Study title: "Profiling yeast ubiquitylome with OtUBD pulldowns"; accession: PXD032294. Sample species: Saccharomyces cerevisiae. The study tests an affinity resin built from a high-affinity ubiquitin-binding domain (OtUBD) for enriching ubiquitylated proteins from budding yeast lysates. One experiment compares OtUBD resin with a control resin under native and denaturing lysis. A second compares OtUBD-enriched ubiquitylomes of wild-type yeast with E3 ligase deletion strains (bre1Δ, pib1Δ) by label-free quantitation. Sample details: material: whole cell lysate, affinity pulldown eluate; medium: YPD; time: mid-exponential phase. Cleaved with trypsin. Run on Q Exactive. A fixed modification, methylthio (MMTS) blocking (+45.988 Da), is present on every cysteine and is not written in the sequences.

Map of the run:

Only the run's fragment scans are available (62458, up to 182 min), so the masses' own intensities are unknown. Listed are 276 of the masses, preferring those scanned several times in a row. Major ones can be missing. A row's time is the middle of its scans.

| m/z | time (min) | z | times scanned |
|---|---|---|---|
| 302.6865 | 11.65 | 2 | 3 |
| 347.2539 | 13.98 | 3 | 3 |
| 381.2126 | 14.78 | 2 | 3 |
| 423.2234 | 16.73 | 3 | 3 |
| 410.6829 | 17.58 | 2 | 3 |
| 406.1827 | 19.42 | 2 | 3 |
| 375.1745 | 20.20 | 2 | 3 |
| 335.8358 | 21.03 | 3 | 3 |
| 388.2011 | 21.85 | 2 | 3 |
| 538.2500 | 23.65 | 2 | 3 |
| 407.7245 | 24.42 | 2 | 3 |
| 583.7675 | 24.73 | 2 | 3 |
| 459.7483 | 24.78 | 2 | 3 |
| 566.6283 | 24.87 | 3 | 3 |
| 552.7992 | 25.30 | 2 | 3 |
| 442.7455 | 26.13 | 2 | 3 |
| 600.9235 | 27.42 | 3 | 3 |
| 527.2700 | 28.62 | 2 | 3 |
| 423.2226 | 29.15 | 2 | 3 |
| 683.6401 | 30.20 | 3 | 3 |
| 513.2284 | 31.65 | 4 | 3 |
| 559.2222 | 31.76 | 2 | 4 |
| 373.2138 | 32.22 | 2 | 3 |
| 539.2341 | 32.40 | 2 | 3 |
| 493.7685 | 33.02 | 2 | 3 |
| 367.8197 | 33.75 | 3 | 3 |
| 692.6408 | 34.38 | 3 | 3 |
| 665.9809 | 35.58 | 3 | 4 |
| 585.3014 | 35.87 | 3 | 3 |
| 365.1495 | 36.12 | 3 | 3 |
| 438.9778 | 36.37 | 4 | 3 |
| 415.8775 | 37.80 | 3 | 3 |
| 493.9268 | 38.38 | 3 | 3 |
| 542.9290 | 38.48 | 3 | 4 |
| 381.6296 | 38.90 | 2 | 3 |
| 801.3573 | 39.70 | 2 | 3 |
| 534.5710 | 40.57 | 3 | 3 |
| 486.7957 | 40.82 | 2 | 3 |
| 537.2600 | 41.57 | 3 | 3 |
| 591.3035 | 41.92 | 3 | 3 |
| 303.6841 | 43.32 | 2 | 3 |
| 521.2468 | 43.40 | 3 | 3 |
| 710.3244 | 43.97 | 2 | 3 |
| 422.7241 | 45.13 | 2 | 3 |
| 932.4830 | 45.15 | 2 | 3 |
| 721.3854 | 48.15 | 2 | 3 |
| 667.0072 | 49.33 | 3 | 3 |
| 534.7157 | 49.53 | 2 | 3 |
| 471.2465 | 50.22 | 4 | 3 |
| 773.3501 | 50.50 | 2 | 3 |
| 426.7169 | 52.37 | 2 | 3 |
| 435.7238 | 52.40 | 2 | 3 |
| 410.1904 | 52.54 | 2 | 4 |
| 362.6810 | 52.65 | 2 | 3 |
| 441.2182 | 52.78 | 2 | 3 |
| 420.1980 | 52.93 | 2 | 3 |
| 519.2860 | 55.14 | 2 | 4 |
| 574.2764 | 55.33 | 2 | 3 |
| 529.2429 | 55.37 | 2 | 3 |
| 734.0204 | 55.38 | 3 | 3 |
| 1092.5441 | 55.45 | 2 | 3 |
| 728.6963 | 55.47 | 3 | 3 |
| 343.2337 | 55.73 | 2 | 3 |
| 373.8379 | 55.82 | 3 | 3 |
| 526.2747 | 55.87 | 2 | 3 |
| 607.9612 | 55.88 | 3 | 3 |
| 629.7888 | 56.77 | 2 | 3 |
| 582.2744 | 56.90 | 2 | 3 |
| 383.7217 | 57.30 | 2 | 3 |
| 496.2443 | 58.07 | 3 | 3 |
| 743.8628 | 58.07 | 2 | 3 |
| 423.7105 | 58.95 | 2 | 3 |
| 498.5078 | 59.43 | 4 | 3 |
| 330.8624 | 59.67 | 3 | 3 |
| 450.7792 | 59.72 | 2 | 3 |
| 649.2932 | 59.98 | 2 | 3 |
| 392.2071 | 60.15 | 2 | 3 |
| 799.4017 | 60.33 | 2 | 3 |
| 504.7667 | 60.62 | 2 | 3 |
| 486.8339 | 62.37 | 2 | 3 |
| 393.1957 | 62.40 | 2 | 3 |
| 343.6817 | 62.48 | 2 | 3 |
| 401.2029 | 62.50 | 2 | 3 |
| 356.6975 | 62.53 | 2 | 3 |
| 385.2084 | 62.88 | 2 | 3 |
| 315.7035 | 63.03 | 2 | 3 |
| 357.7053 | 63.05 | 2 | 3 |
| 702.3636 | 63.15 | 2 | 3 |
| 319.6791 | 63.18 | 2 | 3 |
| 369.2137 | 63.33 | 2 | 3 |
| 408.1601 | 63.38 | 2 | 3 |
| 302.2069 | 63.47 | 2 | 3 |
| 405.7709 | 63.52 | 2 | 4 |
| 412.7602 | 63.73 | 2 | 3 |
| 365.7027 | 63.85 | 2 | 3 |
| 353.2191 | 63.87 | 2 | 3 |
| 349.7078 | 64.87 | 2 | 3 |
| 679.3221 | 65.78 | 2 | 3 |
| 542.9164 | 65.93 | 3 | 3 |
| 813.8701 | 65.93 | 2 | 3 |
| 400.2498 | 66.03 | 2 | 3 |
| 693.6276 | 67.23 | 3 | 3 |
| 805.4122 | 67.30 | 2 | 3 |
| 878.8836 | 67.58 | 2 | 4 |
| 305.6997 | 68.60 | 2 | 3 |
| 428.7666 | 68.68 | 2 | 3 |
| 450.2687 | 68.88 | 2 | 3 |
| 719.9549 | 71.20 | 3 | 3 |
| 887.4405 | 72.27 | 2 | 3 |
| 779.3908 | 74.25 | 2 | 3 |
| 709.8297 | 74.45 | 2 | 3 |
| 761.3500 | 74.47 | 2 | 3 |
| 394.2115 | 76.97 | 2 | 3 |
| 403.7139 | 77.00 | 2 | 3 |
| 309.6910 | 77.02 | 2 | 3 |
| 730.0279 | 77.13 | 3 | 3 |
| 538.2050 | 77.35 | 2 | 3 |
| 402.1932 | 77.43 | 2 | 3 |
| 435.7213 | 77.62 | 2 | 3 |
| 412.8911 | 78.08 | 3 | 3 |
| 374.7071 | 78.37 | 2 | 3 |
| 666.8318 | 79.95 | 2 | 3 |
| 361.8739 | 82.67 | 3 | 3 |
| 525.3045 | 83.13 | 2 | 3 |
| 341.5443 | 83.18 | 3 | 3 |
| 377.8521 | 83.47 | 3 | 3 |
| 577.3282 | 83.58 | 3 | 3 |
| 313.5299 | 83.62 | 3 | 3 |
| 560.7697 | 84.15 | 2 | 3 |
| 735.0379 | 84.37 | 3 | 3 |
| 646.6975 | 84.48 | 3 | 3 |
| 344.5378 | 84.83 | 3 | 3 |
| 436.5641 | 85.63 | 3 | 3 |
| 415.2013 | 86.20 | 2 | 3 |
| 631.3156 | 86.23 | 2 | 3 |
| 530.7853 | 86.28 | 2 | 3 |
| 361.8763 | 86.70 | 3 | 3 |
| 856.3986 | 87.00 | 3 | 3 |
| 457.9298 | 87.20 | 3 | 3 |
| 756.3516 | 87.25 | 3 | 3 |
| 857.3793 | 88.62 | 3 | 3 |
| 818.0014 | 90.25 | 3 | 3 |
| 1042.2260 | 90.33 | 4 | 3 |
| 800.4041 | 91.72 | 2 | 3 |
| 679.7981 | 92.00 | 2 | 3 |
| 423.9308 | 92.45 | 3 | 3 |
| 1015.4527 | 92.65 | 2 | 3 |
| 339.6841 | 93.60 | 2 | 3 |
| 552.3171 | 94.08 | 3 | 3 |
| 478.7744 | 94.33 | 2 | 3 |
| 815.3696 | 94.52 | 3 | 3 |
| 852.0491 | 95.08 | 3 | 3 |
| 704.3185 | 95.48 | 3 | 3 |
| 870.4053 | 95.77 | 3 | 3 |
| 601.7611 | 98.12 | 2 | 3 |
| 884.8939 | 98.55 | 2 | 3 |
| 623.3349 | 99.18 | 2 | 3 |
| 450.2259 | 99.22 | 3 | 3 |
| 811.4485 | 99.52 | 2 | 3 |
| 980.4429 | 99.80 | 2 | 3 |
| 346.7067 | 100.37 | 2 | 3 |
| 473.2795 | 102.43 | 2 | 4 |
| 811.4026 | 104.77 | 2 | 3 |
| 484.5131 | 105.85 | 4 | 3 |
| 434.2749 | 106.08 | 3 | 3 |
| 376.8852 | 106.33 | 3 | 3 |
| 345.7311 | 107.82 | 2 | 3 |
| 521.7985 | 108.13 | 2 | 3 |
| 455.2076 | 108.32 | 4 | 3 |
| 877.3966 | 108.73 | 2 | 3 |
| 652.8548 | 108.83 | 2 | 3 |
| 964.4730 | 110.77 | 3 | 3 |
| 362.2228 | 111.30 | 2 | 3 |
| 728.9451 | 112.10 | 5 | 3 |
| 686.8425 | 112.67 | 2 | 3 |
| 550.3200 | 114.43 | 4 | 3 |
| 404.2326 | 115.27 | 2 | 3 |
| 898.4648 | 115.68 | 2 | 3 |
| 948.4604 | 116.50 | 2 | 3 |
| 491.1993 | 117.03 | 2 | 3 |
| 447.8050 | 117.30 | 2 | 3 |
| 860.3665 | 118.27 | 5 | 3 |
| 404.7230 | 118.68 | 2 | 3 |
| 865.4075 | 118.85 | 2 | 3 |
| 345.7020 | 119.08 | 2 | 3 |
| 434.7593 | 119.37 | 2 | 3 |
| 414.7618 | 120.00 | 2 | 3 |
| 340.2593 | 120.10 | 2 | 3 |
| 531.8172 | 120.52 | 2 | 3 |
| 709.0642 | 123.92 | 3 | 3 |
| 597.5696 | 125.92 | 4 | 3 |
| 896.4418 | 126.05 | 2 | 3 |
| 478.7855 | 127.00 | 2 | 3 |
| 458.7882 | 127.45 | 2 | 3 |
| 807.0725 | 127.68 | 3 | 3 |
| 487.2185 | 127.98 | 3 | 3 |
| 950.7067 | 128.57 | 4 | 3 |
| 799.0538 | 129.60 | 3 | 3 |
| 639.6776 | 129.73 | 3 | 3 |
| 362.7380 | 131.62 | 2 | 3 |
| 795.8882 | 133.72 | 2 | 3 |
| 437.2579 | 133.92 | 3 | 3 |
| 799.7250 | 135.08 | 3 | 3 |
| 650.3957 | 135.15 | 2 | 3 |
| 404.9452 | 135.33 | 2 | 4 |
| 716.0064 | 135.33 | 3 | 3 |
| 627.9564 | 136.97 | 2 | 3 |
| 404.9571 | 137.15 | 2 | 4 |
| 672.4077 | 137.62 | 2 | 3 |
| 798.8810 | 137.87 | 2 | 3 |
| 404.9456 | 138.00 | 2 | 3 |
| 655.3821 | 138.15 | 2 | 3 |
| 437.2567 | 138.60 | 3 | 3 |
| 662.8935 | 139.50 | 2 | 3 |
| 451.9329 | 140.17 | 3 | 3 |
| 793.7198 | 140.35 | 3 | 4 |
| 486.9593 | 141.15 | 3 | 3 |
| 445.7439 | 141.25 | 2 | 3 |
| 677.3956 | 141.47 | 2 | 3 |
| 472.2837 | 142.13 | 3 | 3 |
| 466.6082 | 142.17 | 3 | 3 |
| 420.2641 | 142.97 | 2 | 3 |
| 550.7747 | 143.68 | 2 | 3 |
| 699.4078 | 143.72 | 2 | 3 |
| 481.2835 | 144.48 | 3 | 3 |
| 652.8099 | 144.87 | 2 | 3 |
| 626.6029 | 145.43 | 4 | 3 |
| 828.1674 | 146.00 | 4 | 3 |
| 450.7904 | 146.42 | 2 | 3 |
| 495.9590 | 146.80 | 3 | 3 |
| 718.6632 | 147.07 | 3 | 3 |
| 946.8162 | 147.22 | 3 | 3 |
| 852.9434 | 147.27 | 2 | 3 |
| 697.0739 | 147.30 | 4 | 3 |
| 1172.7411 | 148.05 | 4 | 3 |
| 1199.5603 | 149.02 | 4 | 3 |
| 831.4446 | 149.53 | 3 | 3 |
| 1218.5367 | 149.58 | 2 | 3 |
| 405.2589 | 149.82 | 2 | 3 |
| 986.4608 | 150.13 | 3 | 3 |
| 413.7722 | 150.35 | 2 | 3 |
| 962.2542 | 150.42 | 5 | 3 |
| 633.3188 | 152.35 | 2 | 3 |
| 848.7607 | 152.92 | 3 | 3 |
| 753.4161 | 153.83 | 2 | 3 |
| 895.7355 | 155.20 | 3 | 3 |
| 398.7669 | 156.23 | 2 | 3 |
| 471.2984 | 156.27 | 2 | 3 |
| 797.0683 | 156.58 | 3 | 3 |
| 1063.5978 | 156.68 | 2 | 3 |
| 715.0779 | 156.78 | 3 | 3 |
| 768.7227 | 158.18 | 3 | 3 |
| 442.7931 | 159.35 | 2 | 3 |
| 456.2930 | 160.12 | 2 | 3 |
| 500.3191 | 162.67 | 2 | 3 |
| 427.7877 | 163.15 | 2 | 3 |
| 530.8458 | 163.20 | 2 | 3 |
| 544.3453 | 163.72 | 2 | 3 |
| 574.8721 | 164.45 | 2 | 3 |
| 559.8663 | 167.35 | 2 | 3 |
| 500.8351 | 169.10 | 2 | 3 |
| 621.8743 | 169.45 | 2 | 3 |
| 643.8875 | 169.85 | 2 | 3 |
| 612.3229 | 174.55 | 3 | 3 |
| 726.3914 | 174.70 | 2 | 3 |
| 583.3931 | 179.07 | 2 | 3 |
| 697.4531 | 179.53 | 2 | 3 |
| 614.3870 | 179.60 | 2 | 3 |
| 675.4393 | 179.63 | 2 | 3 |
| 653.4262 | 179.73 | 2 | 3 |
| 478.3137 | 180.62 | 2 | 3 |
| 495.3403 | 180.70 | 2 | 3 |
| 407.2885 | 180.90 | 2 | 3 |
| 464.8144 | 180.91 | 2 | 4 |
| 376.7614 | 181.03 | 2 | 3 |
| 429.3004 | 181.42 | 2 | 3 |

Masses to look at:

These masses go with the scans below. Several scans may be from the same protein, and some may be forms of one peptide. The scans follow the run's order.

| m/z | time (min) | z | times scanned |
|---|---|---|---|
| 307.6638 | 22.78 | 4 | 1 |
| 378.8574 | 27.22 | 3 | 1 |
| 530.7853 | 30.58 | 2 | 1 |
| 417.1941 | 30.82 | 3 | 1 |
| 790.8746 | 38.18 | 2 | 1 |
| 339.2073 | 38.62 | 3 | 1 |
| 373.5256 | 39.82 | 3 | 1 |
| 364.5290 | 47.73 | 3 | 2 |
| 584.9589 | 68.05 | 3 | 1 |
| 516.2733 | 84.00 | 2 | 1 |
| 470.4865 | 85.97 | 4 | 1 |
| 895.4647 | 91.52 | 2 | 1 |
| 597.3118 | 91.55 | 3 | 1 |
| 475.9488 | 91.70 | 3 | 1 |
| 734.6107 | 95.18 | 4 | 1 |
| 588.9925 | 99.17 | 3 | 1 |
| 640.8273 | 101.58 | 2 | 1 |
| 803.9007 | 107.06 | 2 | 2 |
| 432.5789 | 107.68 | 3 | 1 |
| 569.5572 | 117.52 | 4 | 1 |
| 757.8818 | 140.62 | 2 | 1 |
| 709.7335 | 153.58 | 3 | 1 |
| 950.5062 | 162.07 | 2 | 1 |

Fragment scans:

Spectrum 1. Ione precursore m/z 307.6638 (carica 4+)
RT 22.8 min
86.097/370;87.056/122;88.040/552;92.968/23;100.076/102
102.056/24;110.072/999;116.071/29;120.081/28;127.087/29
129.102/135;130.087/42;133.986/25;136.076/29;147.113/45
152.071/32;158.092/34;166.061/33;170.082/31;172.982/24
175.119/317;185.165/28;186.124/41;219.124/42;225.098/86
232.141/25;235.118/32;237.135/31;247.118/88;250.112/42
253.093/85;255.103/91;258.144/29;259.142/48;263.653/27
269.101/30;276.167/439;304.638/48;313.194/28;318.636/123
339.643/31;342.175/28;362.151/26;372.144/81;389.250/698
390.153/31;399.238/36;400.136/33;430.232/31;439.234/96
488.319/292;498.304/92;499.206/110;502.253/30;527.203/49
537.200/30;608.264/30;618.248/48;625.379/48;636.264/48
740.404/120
Candidates:
1) NVHHDHVLTR [99%]
Source protein: Sterol esterase 1 (YEH1, Q07804)
Ion assignments:
mz,ion
86.097,imm L/I
87.056,a1
88.040,imm D
110.072,imm H
158.092,y1-NH3
175.119,y1
186.124,a2
225.098,internal HD-CO
237.135,internal VH
253.093,internal HD
259.142,y2-NH3
276.167,y2
313.194,y5++
362.151,b6-NH3++
389.250,y3
390.153,internal HHD
430.232,y7-H2O++
439.234,y7++
488.319,y4
625.379,y5
740.404,y6

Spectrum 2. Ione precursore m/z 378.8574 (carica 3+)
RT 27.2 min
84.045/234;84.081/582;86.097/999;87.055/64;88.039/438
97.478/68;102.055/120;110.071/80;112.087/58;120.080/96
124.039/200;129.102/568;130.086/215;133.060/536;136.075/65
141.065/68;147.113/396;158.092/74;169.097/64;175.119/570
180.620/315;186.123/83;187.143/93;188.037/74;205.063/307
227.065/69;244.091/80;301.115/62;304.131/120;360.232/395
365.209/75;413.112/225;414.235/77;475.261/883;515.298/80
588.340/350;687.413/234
Candidates:
1) DQGM(+15.99)VIN(+0.98)GKR [99%]
Source protein: Protein transport protein SEC61 (SEC61, P32915)
Ion assignments:
mz,ion
84.045,imm Q-NH3
84.081,imm K-NH3
86.097,imm L/I
88.039,a1
112.087,imm R-NH3
158.092,y1-NH3
175.119,y1
180.620,y3++
186.123,internal GK
205.063,internal GM(+15.99)
227.065,b2-NH3
244.091,b2
301.115,b3
304.131,internal GM(+15.99)V
360.232,y3
414.235,internal IN(+0.98)GK
475.261,y4
588.340,y5
687.413,y6

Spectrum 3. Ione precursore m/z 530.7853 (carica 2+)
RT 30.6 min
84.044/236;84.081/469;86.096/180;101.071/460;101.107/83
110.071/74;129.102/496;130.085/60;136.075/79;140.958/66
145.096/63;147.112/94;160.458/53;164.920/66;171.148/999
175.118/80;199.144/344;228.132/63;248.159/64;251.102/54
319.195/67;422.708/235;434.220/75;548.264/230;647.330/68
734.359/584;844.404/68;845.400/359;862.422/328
Candidates:
1) VVQSVNDATK [99%]
Source protein: Probable serine/threonine-protein kinase HSL1 (HSL1, P34244)
Ion assignments:
mz,ion
84.044,imm Q-NH3
84.081,imm K-NH3
101.071,imm Q
101.107,imm K
129.102,y1-H2O
130.085,y1-NH3
147.112,y1
171.148,a2
199.144,b2
228.132,internal VQ
248.159,y2
319.195,y3
422.708,y8-H2O++
434.220,y4
548.264,y5
647.330,y6
734.359,y7
844.404,y8-H2O
845.400,y8-NH3
862.422,y8

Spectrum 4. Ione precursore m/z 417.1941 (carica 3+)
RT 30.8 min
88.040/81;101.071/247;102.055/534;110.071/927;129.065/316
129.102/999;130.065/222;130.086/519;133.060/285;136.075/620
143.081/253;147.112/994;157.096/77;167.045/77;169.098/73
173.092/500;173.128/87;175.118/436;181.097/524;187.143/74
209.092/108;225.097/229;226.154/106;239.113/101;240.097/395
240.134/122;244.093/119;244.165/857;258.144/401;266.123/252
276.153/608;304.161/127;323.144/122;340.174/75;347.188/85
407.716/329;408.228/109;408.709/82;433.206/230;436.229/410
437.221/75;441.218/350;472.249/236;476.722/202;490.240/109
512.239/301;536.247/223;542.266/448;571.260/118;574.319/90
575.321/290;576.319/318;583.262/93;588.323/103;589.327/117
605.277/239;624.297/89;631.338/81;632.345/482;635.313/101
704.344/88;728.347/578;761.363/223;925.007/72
Candidates:
1) EPASHWTHER [99%]
Source protein: Probable serine/threonine-protein kinase HSL1 (HSL1, P34244)
Ion assignments:
mz,ion
102.055,a1
110.071,imm H
175.118,y1
209.092,b2-H2O
304.161,y2
433.206,y6++
441.218,y3
476.722,y7++
512.239,y8++
542.266,y4
728.347,y5

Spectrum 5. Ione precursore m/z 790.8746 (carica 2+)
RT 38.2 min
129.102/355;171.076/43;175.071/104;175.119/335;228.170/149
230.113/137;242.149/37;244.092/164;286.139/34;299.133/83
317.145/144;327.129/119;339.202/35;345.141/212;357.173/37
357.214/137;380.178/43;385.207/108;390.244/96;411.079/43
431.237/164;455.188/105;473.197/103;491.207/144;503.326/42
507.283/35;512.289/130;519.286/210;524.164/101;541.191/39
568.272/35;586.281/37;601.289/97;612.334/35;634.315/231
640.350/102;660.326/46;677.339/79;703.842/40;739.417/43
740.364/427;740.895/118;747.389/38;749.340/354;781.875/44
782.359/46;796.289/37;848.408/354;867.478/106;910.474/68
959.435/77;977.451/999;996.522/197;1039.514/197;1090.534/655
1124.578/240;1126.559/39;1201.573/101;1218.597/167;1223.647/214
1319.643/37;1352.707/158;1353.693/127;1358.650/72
Candidates:
1) SSSTQIEVDDESKR [99%]
Source protein: Sterol esterase 1 (YEH1, Q07804)
Ion assignments:
mz,ion
175.071,b2
175.119,y1
230.113,internal TQ
242.149,internal QI
244.092,b3-H2O
299.133,internal STQ-H2O
317.145,internal STQ
345.141,b4-H2O
390.244,y3
473.197,b5-H2O
491.207,b5
519.286,y4
586.281,b6-H2O
601.289,y10-NH3++
634.315,y5
660.326,y11++
703.842,y12++
749.340,y6
781.875,parent-H2O++
782.359,parent-NH3++
848.408,y7
959.435,y8-H2O
977.451,y8
1090.534,y9
1201.573,y10-NH3
1218.597,y10
1319.643,y11
Probably mixed in: VKEVQEQVQHTVR [z=2] - b2 228.170, b3 357.214, y4 512.289, y5 640.350, y6 739.417, y7 867.478, y8 996.522, y9 1124.578, y10 1223.647

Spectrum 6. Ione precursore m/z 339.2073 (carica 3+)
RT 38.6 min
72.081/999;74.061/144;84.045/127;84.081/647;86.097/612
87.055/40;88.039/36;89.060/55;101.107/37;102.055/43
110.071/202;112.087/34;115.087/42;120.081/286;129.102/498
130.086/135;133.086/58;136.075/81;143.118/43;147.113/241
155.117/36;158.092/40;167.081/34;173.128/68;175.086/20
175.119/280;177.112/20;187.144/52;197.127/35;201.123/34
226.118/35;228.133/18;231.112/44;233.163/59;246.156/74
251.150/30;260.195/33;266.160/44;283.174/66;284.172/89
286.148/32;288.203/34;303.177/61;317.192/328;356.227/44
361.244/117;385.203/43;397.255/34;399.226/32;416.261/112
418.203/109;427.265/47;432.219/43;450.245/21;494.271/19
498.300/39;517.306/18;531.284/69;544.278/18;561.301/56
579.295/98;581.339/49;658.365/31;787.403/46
Candidates:
1) KNIAATVAAR with an M+1 precursor [99%]
Source protein: Probable serine/threonine-protein kinase HSL1 (HSL1, P34244)
Ion assignments:
mz,ion
72.081,imm V
74.061,imm T
84.081,imm K-NH3
86.097,imm L/I
87.055,imm N
101.107,a1
112.087,imm R-NH3
158.092,y1-NH3
175.119,y1
226.118,b2-NH3
246.156,y2
317.192,y3
356.227,b3
416.261,y4
427.265,b4
498.300,b5
517.306,y5
581.339,b6-H2O

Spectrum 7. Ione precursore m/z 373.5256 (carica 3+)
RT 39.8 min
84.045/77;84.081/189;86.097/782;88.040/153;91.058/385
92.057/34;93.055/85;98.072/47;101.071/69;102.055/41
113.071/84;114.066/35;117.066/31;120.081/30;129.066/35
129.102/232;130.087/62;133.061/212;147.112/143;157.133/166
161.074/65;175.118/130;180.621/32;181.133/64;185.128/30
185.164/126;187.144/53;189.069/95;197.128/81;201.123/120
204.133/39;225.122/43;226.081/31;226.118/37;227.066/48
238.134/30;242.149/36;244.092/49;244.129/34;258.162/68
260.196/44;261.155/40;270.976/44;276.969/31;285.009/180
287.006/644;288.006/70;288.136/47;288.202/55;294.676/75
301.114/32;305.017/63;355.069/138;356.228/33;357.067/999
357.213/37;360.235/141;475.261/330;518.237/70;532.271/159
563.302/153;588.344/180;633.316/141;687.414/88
Against scan 2, this peptide measures about 16.00 Da lighter. Recurring here: that scan's b2, b3, y1, y3, y3++, y4, y5 and y6.
Candidates:
1) DQGMVIN(+0.98)GKR [99%]
Source protein: Protein transport protein SEC61 (SEC61, P32915)
Ion assignments:
mz,ion
84.045,imm Q-NH3
84.081,imm K-NH3
86.097,imm L/I
88.040,a1
101.071,imm Q
175.118,y1
180.621,y3++
226.081,b2-H2O
227.066,b2-NH3
238.134,y4++
244.092,b2
288.136,internal GMV
294.676,y5++
301.114,b3
360.235,y3
475.261,y4
588.344,y5
687.414,y6

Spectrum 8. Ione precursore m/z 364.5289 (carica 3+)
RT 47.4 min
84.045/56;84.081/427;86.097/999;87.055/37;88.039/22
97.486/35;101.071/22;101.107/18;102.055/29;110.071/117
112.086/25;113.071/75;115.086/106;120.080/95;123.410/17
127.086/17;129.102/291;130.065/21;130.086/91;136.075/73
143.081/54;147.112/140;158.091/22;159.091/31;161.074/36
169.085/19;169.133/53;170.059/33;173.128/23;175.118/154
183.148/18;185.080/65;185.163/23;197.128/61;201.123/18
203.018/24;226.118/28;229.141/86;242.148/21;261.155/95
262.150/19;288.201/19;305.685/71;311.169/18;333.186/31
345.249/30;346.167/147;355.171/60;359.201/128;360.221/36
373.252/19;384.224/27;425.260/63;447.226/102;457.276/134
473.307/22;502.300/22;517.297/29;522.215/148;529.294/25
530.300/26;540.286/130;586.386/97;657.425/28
Candidates:
1) KYDDLPVNK [99%]
Source protein: Probable serine/threonine-protein kinase HSL1 (HSL1, P34244)
Ion assignments:
mz,ion
84.081,imm K-NH3
86.097,imm L/I
87.055,imm N
88.039,imm D
101.107,a1
129.102,y1-H2O
130.086,y1-NH3
136.075,imm Y
147.112,y1
229.141,y4++
261.155,y2
311.169,internal PVN
360.221,y3
457.276,y4
522.215,b4

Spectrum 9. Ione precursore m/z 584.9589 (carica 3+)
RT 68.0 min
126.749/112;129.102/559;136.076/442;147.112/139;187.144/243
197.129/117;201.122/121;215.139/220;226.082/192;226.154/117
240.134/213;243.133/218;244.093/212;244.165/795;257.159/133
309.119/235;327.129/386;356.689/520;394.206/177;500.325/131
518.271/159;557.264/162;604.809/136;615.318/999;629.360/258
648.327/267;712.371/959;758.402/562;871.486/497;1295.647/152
Candidates:
1) ENTLSSSYLEEQKPK [99%]
Source protein: Probable serine/threonine-protein kinase HSL1 (HSL1, P34244)
Ion assignments:
mz,ion
129.102,y1-H2O
136.076,imm Y
147.112,y1
187.144,internal TL-CO
197.129,internal TL-H2O
201.122,internal LS
215.139,internal TL
226.082,b2-H2O
226.154,y2-H2O
243.133,internal LE
244.093,b2
244.165,y2
257.159,internal QK
327.129,b3-H2O
604.809,y10++
629.360,y5
648.327,y11++
758.402,y6
871.486,y7
1295.647,y11

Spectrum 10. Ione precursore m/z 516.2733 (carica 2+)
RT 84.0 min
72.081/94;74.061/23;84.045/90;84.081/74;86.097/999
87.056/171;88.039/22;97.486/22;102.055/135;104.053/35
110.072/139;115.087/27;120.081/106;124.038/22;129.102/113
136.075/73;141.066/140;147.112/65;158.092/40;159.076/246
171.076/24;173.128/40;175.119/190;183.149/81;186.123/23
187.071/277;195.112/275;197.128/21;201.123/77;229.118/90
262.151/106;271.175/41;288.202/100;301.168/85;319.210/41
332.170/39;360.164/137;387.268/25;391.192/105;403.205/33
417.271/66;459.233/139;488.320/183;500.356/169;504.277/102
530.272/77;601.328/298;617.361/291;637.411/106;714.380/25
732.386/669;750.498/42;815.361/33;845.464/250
Candidates:
1) GEIDESILR [99%]
Source protein: Probable serine/threonine-protein kinase HSL1 (HSL1, P34244)
Ion assignments:
mz,ion
84.045,imm E-H2O
86.097,imm L/I
88.039,imm D
102.055,imm E
158.092,y1-NH3
159.076,a2
173.128,internal SI-CO
175.119,y1
187.071,b2
201.123,internal SI
229.118,internal ID
271.175,y2-NH3
288.202,y2
488.320,y4
617.361,y5
714.380,y6-H2O
732.386,y6
845.464,y7

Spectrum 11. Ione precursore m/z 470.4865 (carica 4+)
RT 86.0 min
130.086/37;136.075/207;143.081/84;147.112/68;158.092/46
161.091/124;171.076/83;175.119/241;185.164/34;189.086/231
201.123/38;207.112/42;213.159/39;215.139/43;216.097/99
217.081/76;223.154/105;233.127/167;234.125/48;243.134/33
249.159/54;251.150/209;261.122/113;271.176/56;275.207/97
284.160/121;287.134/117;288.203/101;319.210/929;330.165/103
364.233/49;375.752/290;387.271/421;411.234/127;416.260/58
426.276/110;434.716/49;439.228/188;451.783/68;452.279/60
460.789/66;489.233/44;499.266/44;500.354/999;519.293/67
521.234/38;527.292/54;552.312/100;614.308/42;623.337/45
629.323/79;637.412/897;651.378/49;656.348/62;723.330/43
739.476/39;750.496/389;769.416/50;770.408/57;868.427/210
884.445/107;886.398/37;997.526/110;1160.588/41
Candidates:
1) TNAYATPYLDLEHDKK [90%]
Source protein: Sterol esterase 1 (YEH1, Q07804)
Ion assignments:
mz,ion
130.086,y1-NH3
136.075,imm Y
147.112,y1
216.097,b2
275.207,y2
287.134,b3
499.266,y8++
521.234,b5
527.292,y4
629.323,y10++
769.416,y6
884.445,y7
997.526,y8
1160.588,y9

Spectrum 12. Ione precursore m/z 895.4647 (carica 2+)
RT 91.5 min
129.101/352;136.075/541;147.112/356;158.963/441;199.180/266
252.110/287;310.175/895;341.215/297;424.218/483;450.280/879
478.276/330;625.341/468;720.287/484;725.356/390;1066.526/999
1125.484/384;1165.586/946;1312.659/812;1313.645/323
Candidates:
1) LINHFVNVESNVNYK [99%]
Source protein: Sterol esterase 1 (YEH1, Q07804)
Ion assignments:
mz,ion
129.101,y1-H2O
136.075,imm Y
147.112,y1
199.180,a2
252.110,internal NH
310.175,y2
341.215,b3
424.218,y3
450.280,a4
478.276,b4
625.341,b5
725.356,y12++
1066.526,y9
1165.586,y10
1312.659,y11

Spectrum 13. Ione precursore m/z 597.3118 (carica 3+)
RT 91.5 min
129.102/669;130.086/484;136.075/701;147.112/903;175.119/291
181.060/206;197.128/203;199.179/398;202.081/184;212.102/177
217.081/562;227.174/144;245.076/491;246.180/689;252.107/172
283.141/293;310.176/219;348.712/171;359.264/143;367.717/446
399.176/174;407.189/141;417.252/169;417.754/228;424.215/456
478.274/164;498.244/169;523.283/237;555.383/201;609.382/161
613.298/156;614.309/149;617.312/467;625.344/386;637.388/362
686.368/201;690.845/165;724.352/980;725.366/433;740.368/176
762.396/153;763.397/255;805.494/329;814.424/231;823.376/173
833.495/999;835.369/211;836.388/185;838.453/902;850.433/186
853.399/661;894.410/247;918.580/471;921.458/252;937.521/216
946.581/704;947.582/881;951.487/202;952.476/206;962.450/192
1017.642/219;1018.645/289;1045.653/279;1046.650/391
Same neutral mass as scan 12, at another charge and at about the same time. Recurring here: that scan's b4, b5, y1, y2, y3 and y12++.
Candidates:
1) LINHFVNVESNVNYK [99%]
Source protein: Sterol esterase 1 (YEH1, Q07804)
Ion assignments:
mz,ion
129.102,y1-H2O
130.086,y1-NH3
136.075,imm Y
147.112,y1
199.179,a2
227.174,b2
310.176,y2
399.176,internal NHF
407.189,y3-NH3
424.215,y3
478.274,b4
498.244,internal NHFV
523.283,y4
625.344,b5
724.352,y6
725.366,y12++
836.388,y7-NH3
838.453,b7
853.399,y7
937.521,b8
952.476,y8

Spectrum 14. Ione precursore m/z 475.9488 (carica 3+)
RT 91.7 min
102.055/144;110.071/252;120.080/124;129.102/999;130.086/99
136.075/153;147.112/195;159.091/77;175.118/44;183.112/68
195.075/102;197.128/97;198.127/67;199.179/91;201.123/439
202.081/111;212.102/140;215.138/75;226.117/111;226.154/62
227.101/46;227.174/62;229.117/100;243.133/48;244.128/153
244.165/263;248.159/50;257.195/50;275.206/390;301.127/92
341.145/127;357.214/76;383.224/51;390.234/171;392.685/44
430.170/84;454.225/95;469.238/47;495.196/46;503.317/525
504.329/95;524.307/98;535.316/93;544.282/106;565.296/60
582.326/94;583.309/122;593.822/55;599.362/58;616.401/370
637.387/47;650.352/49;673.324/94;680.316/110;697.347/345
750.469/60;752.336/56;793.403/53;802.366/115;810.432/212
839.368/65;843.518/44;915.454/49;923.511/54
Candidates:
1) DLKPENLLLDKK [99%]
Source protein: Probable serine/threonine-protein kinase HSL1 (HSL1, P34244)
Ion assignments:
mz,ion
102.055,imm E
129.102,y1-H2O
130.086,y1-NH3
147.112,y1
199.179,internal LL-CO
201.123,a2
226.154,internal KP
227.101,internal PE
227.174,internal LL
229.117,b2
244.128,internal DK
257.195,y2-H2O
275.206,y2
341.145,internal PEN
357.214,b3
390.234,y3
454.225,internal PENL
469.238,internal KPEN
503.317,y4
535.316,y9++
565.296,b5-H2O
583.309,b5
599.362,y10++
616.401,y5
680.316,b6-NH3
697.347,b6
793.403,b7-NH3
810.432,b7
843.518,y7
923.511,b8

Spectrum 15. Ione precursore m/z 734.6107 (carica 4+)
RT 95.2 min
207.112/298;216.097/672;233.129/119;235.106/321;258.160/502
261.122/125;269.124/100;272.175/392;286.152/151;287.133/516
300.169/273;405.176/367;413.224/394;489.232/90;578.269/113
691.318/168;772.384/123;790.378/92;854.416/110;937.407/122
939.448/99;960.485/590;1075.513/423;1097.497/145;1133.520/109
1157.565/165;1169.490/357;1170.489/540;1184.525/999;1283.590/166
Compared with scan 11, the neutral mass is about 1056.50 Da heavier. The peaks in common include scan 11's b2 and b3. Shifted by that mass, divided by the ion's charge: that scan's y10++ to 1157.565 (y19++ here).
Candidates:
1) TNAYATPYLDLEHDKKN(+0.98)GIVYDHTR [90%]
Source protein: Sterol esterase 1 (YEH1, Q07804)
Ion assignments:
mz,ion
207.112,internal AY-CO
216.097,b2
233.129,internal PY-CO
235.106,internal AY
261.122,internal PY
269.124,b3-H2O
287.133,b3
413.224,y3
489.232,internal PYLD
578.269,b15+++
691.318,y5
790.378,y6
960.485,y8
1075.513,y9
1157.565,y19++

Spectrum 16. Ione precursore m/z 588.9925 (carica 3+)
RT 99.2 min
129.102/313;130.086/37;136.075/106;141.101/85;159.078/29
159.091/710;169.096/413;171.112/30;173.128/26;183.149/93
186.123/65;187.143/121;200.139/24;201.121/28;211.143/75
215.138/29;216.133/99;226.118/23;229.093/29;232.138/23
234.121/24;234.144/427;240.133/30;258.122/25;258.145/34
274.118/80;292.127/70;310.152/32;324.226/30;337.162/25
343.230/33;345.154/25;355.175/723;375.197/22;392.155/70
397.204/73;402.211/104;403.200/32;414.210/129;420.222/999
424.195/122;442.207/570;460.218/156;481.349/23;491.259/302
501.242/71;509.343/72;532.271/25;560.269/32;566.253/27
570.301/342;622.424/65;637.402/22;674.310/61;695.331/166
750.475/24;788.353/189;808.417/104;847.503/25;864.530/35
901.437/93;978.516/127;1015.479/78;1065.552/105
Candidates:
1) IGKPILQNLNNYYSK [99%]
Source protein: Sterol esterase 1 (YEH1, Q07804)
Ion assignments:
mz,ion
129.102,y1-H2O
130.086,y1-NH3
136.075,imm Y
141.101,b3-H2O++
171.112,b2
216.133,y2-H2O
234.144,y2
397.204,y3
481.349,a5
509.343,b5
560.269,y4
622.424,b6
674.310,y5
750.475,b7
788.353,y6
847.503,b8-NH3
864.530,b8
901.437,y7
1015.479,y8

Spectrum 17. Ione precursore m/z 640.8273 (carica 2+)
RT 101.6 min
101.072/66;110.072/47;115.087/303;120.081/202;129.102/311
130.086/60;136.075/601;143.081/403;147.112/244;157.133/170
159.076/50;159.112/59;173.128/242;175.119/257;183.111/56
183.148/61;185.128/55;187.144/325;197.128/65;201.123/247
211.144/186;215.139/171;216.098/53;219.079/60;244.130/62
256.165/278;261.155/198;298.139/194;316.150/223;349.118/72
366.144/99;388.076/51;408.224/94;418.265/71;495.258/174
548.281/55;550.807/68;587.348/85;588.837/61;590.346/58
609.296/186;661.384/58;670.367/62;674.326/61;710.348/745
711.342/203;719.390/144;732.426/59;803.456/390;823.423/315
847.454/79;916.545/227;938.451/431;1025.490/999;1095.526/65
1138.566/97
Candidates:
1) AALSDITNSFNK [99%]
Source protein: Probable serine/threonine-protein kinase HSL1 (HSL1, P34244)
Ion assignments:
mz,ion
115.087,a2
120.081,imm F
129.102,y1-H2O
130.086,y1-NH3
143.081,b2
147.112,y1
157.133,internal AL-CO
173.128,internal LS-CO
183.111,internal LS-H2O
185.128,internal AL
187.144,internal IT-CO
197.128,internal IT-H2O
201.123,internal LS
215.139,internal IT
216.098,internal TN
244.130,y2-NH3
256.165,b3
261.155,y2
298.139,internal LSD-H2O
316.150,internal LSD
408.224,y3
495.258,y4
609.296,y5
710.348,y6
823.423,y7
938.451,y8
1025.490,y9
1138.566,y10

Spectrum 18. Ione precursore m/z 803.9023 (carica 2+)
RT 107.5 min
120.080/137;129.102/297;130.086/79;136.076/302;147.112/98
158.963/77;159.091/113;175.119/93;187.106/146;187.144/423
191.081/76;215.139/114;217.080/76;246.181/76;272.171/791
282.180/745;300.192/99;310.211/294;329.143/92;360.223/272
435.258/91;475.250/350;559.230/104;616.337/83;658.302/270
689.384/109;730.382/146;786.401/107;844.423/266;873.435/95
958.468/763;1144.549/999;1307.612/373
Candidates:
1) VSLYWNNNSSGIPR [99%]
Source protein: Probable serine/threonine-protein kinase HSL1 (HSL1, P34244)
Ion assignments:
mz,ion
136.076,imm Y
159.091,imm W
175.119,y1
187.106,b2
272.171,y2
282.180,b3-H2O
300.192,b3
616.337,y6
730.382,y7
844.423,y8
958.468,y9
1144.549,y10
1307.612,y11

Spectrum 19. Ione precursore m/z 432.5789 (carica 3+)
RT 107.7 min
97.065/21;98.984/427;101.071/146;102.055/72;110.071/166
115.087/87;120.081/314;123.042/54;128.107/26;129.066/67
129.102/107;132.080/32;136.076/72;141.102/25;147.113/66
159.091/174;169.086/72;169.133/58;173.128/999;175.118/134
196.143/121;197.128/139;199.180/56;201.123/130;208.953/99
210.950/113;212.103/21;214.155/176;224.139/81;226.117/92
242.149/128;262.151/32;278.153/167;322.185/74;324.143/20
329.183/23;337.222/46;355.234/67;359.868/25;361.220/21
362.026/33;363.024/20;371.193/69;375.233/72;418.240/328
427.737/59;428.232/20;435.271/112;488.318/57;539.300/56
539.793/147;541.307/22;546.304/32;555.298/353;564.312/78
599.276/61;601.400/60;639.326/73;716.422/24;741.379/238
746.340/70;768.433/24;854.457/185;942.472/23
Candidates:
1) SLQILWHGVSR [99%]
Source protein: Probable serine/threonine-protein kinase HSL1 (HSL1, P34244)
Ion assignments:
mz,ion
101.071,imm Q
110.071,imm H
159.091,imm W
173.128,a2
175.118,y1
201.123,b2
214.155,internal LQ-CO
242.149,internal LQ
262.151,y2
278.153,y5++
324.143,internal WH
329.183,b3
355.234,internal LQI
361.220,y3
371.193,y6++
418.240,y4
427.737,y7++
539.300,y9-H2O++
539.793,y9-NH3++
555.298,y5
741.379,y6
854.457,y7

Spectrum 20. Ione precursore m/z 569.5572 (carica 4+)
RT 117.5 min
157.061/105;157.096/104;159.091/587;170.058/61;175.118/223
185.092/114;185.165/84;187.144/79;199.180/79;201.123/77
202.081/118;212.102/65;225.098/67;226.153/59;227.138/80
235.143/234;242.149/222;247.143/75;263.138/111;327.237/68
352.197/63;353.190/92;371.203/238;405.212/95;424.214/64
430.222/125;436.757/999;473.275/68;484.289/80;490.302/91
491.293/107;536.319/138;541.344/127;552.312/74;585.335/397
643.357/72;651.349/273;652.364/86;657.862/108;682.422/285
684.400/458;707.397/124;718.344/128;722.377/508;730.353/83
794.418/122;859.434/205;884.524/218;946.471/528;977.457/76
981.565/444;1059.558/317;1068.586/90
Candidates:
1) SNSDLHLLNNVSPSIVTLHSK [90%]
Source protein: Probable serine/threonine-protein kinase HSL1 (HSL1, P34244)
Ion assignments:
mz,ion
202.081,b2
352.197,internal TLH
353.190,y3-H2O
371.203,y3
484.289,y4
491.293,y9++
585.335,y5
684.400,y6
884.524,y8
977.457,b9-NH3
981.565,y9
1068.586,y10

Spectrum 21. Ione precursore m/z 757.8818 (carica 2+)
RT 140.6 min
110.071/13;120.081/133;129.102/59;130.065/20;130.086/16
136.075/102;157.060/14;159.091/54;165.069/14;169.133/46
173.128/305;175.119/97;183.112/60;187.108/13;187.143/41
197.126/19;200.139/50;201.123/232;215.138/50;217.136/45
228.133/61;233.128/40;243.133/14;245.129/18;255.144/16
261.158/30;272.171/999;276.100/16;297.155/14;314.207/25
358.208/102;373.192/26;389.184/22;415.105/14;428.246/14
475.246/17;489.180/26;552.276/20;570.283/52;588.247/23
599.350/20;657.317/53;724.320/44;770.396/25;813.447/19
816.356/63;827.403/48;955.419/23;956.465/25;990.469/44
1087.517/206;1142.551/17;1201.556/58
Candidates:
1) LMQWWLSPDPNK [90%]
Source protein: Sterol esterase 1 (YEH1, Q07804)
Ion assignments:
mz,ion
129.102,y1-H2O
130.086,y1-NH3
159.091,imm W
217.136,a2
245.129,b2
261.158,y2
358.208,y3
373.192,b3
552.276,y5-H2O
570.283,y5
657.317,y6
770.396,y7
956.465,y8
1142.551,y9

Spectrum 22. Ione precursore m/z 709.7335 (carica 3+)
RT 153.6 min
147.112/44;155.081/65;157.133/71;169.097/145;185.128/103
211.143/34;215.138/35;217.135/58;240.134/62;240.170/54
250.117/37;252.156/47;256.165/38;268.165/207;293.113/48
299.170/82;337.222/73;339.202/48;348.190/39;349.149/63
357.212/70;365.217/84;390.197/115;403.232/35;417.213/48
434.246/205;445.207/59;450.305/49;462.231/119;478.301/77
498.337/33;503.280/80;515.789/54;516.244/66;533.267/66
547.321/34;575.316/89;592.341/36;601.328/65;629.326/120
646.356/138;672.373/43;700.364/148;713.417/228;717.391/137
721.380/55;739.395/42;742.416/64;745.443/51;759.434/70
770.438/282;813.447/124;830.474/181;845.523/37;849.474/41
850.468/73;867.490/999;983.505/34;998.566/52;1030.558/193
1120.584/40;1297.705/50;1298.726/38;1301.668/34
Candidates:
1) IANYIALAPAVYPGPLLNEK [99%]
Source protein: Sterol esterase 1 (YEH1, Q07804)
Ion assignments:
mz,ion
147.112,y1
155.081,internal PG
157.133,a2
169.097,internal AP
185.128,b2
211.143,internal PL
240.134,internal APA
256.165,internal ALA
268.165,internal PAV
299.170,b3
339.202,internal APAV
348.190,internal YIA
349.149,internal ANY
357.212,y6++
365.217,internal PGPL
390.197,y3
417.213,internal VYPG
434.246,y8++
445.207,b4-NH3
462.231,b4
478.301,internal PGPLL
503.280,y4
547.321,a5
575.316,b5
592.341,internal PGPLLN
629.326,b6-NH3
646.356,b6
713.417,y6
742.416,b7-NH3
759.434,b7
770.438,y7
813.447,b8-NH3
830.474,b8
849.474,y8-H2O
850.468,y8-NH3
867.490,y8
998.566,b10
1030.558,y9
1297.705,y12

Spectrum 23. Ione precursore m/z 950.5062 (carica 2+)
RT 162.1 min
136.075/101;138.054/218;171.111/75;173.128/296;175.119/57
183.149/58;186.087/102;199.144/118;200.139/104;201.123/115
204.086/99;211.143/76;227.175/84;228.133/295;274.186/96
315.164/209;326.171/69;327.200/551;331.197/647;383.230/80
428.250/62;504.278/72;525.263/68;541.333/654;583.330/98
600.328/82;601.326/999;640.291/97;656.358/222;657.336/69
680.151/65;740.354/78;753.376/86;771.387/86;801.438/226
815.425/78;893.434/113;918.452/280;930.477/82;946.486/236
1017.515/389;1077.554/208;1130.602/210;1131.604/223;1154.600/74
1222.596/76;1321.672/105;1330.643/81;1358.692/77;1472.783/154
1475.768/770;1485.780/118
Candidates:
1) SLNLNDLLVFDDPLPSK [99%]
Source protein: Probable serine/threonine-protein kinase HSL1 (HSL1, P34244)
Ion assignments:
mz,ion
173.128,a2
201.123,b2
315.164,b3
326.171,internal DPL
331.197,y3
428.250,b4
525.263,b5-NH3
541.333,y5
640.291,b6-NH3
656.358,y6
753.376,b7-NH3
771.387,y7
918.452,y8
1017.515,y9
1130.602,y10
1131.604,y10 M+1

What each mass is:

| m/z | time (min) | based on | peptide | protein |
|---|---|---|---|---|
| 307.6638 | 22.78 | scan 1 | NVHHDHVLTR | YEH1 |
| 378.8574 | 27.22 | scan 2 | DQGM(+15.99)VIN(+0.98)GKR | SEC61 |
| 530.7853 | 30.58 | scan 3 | VVQSVNDATK | HSL1 |
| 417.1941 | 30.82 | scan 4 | EPASHWTHER | HSL1 |
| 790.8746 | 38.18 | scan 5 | SSSTQIEVDDESKR | YEH1 |
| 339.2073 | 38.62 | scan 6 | KNIAATVAAR with an M+1 precursor | HSL1 |
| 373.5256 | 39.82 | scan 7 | DQGMVIN(+0.98)GKR | SEC61 |
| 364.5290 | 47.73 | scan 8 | KYDDLPVNK | HSL1 |
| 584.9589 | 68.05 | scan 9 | ENTLSSSYLEEQKPK | HSL1 |
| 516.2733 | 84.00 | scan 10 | GEIDESILR | HSL1 |
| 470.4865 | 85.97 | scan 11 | TNAYATPYLDLEHDKK | YEH1 |
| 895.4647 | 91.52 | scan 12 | LINHFVNVESNVNYK | YEH1 |
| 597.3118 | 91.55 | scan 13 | LINHFVNVESNVNYK | YEH1 |
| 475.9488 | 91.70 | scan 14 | DLKPENLLLDKK | HSL1 |
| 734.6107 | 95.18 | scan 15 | TNAYATPYLDLEHDKKN(+0.98)GIVYDHTR | YEH1 |
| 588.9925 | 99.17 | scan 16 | IGKPILQNLNNYYSK | YEH1 |
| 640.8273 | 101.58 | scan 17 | AALSDITNSFNK | HSL1 |
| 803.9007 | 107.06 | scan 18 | VSLYWNNNSSGIPR | HSL1 |
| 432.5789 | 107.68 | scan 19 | SLQILWHGVSR | HSL1 |
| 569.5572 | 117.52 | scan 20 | SNSDLHLLNNVSPSIVTLHSK | HSL1 |
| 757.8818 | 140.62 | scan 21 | LMQWWLSPDPNK | YEH1 |
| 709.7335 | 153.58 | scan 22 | IANYIALAPAVYPGPLLNEK | YEH1 |
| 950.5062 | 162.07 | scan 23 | SLNLNDLLVFDDPLPSK | HSL1 |

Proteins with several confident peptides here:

- Scans 1, 5, 11, 12, 13, 15, 16, 21 and 22: 8 peptides of Sterol esterase 1 (YEH1, Q07804). These scans cover residues 44-92, 347-366, 443-454, 497-511 and 533-547 of its 573 residues.
- Scans 3, 4, 6, 8, 9, 10, 14, 17, 18, 19, 20 and 23: 12 peptides of Probable serine/threonine-protein kinase HSL1 (HSL1, P34244). These scans cover residues 45-54, 239-250, 371-379, 394-434, 654-663, 685-701, 813-827, 829-840, 918-927 and 1194-1207 of its 1518 residues.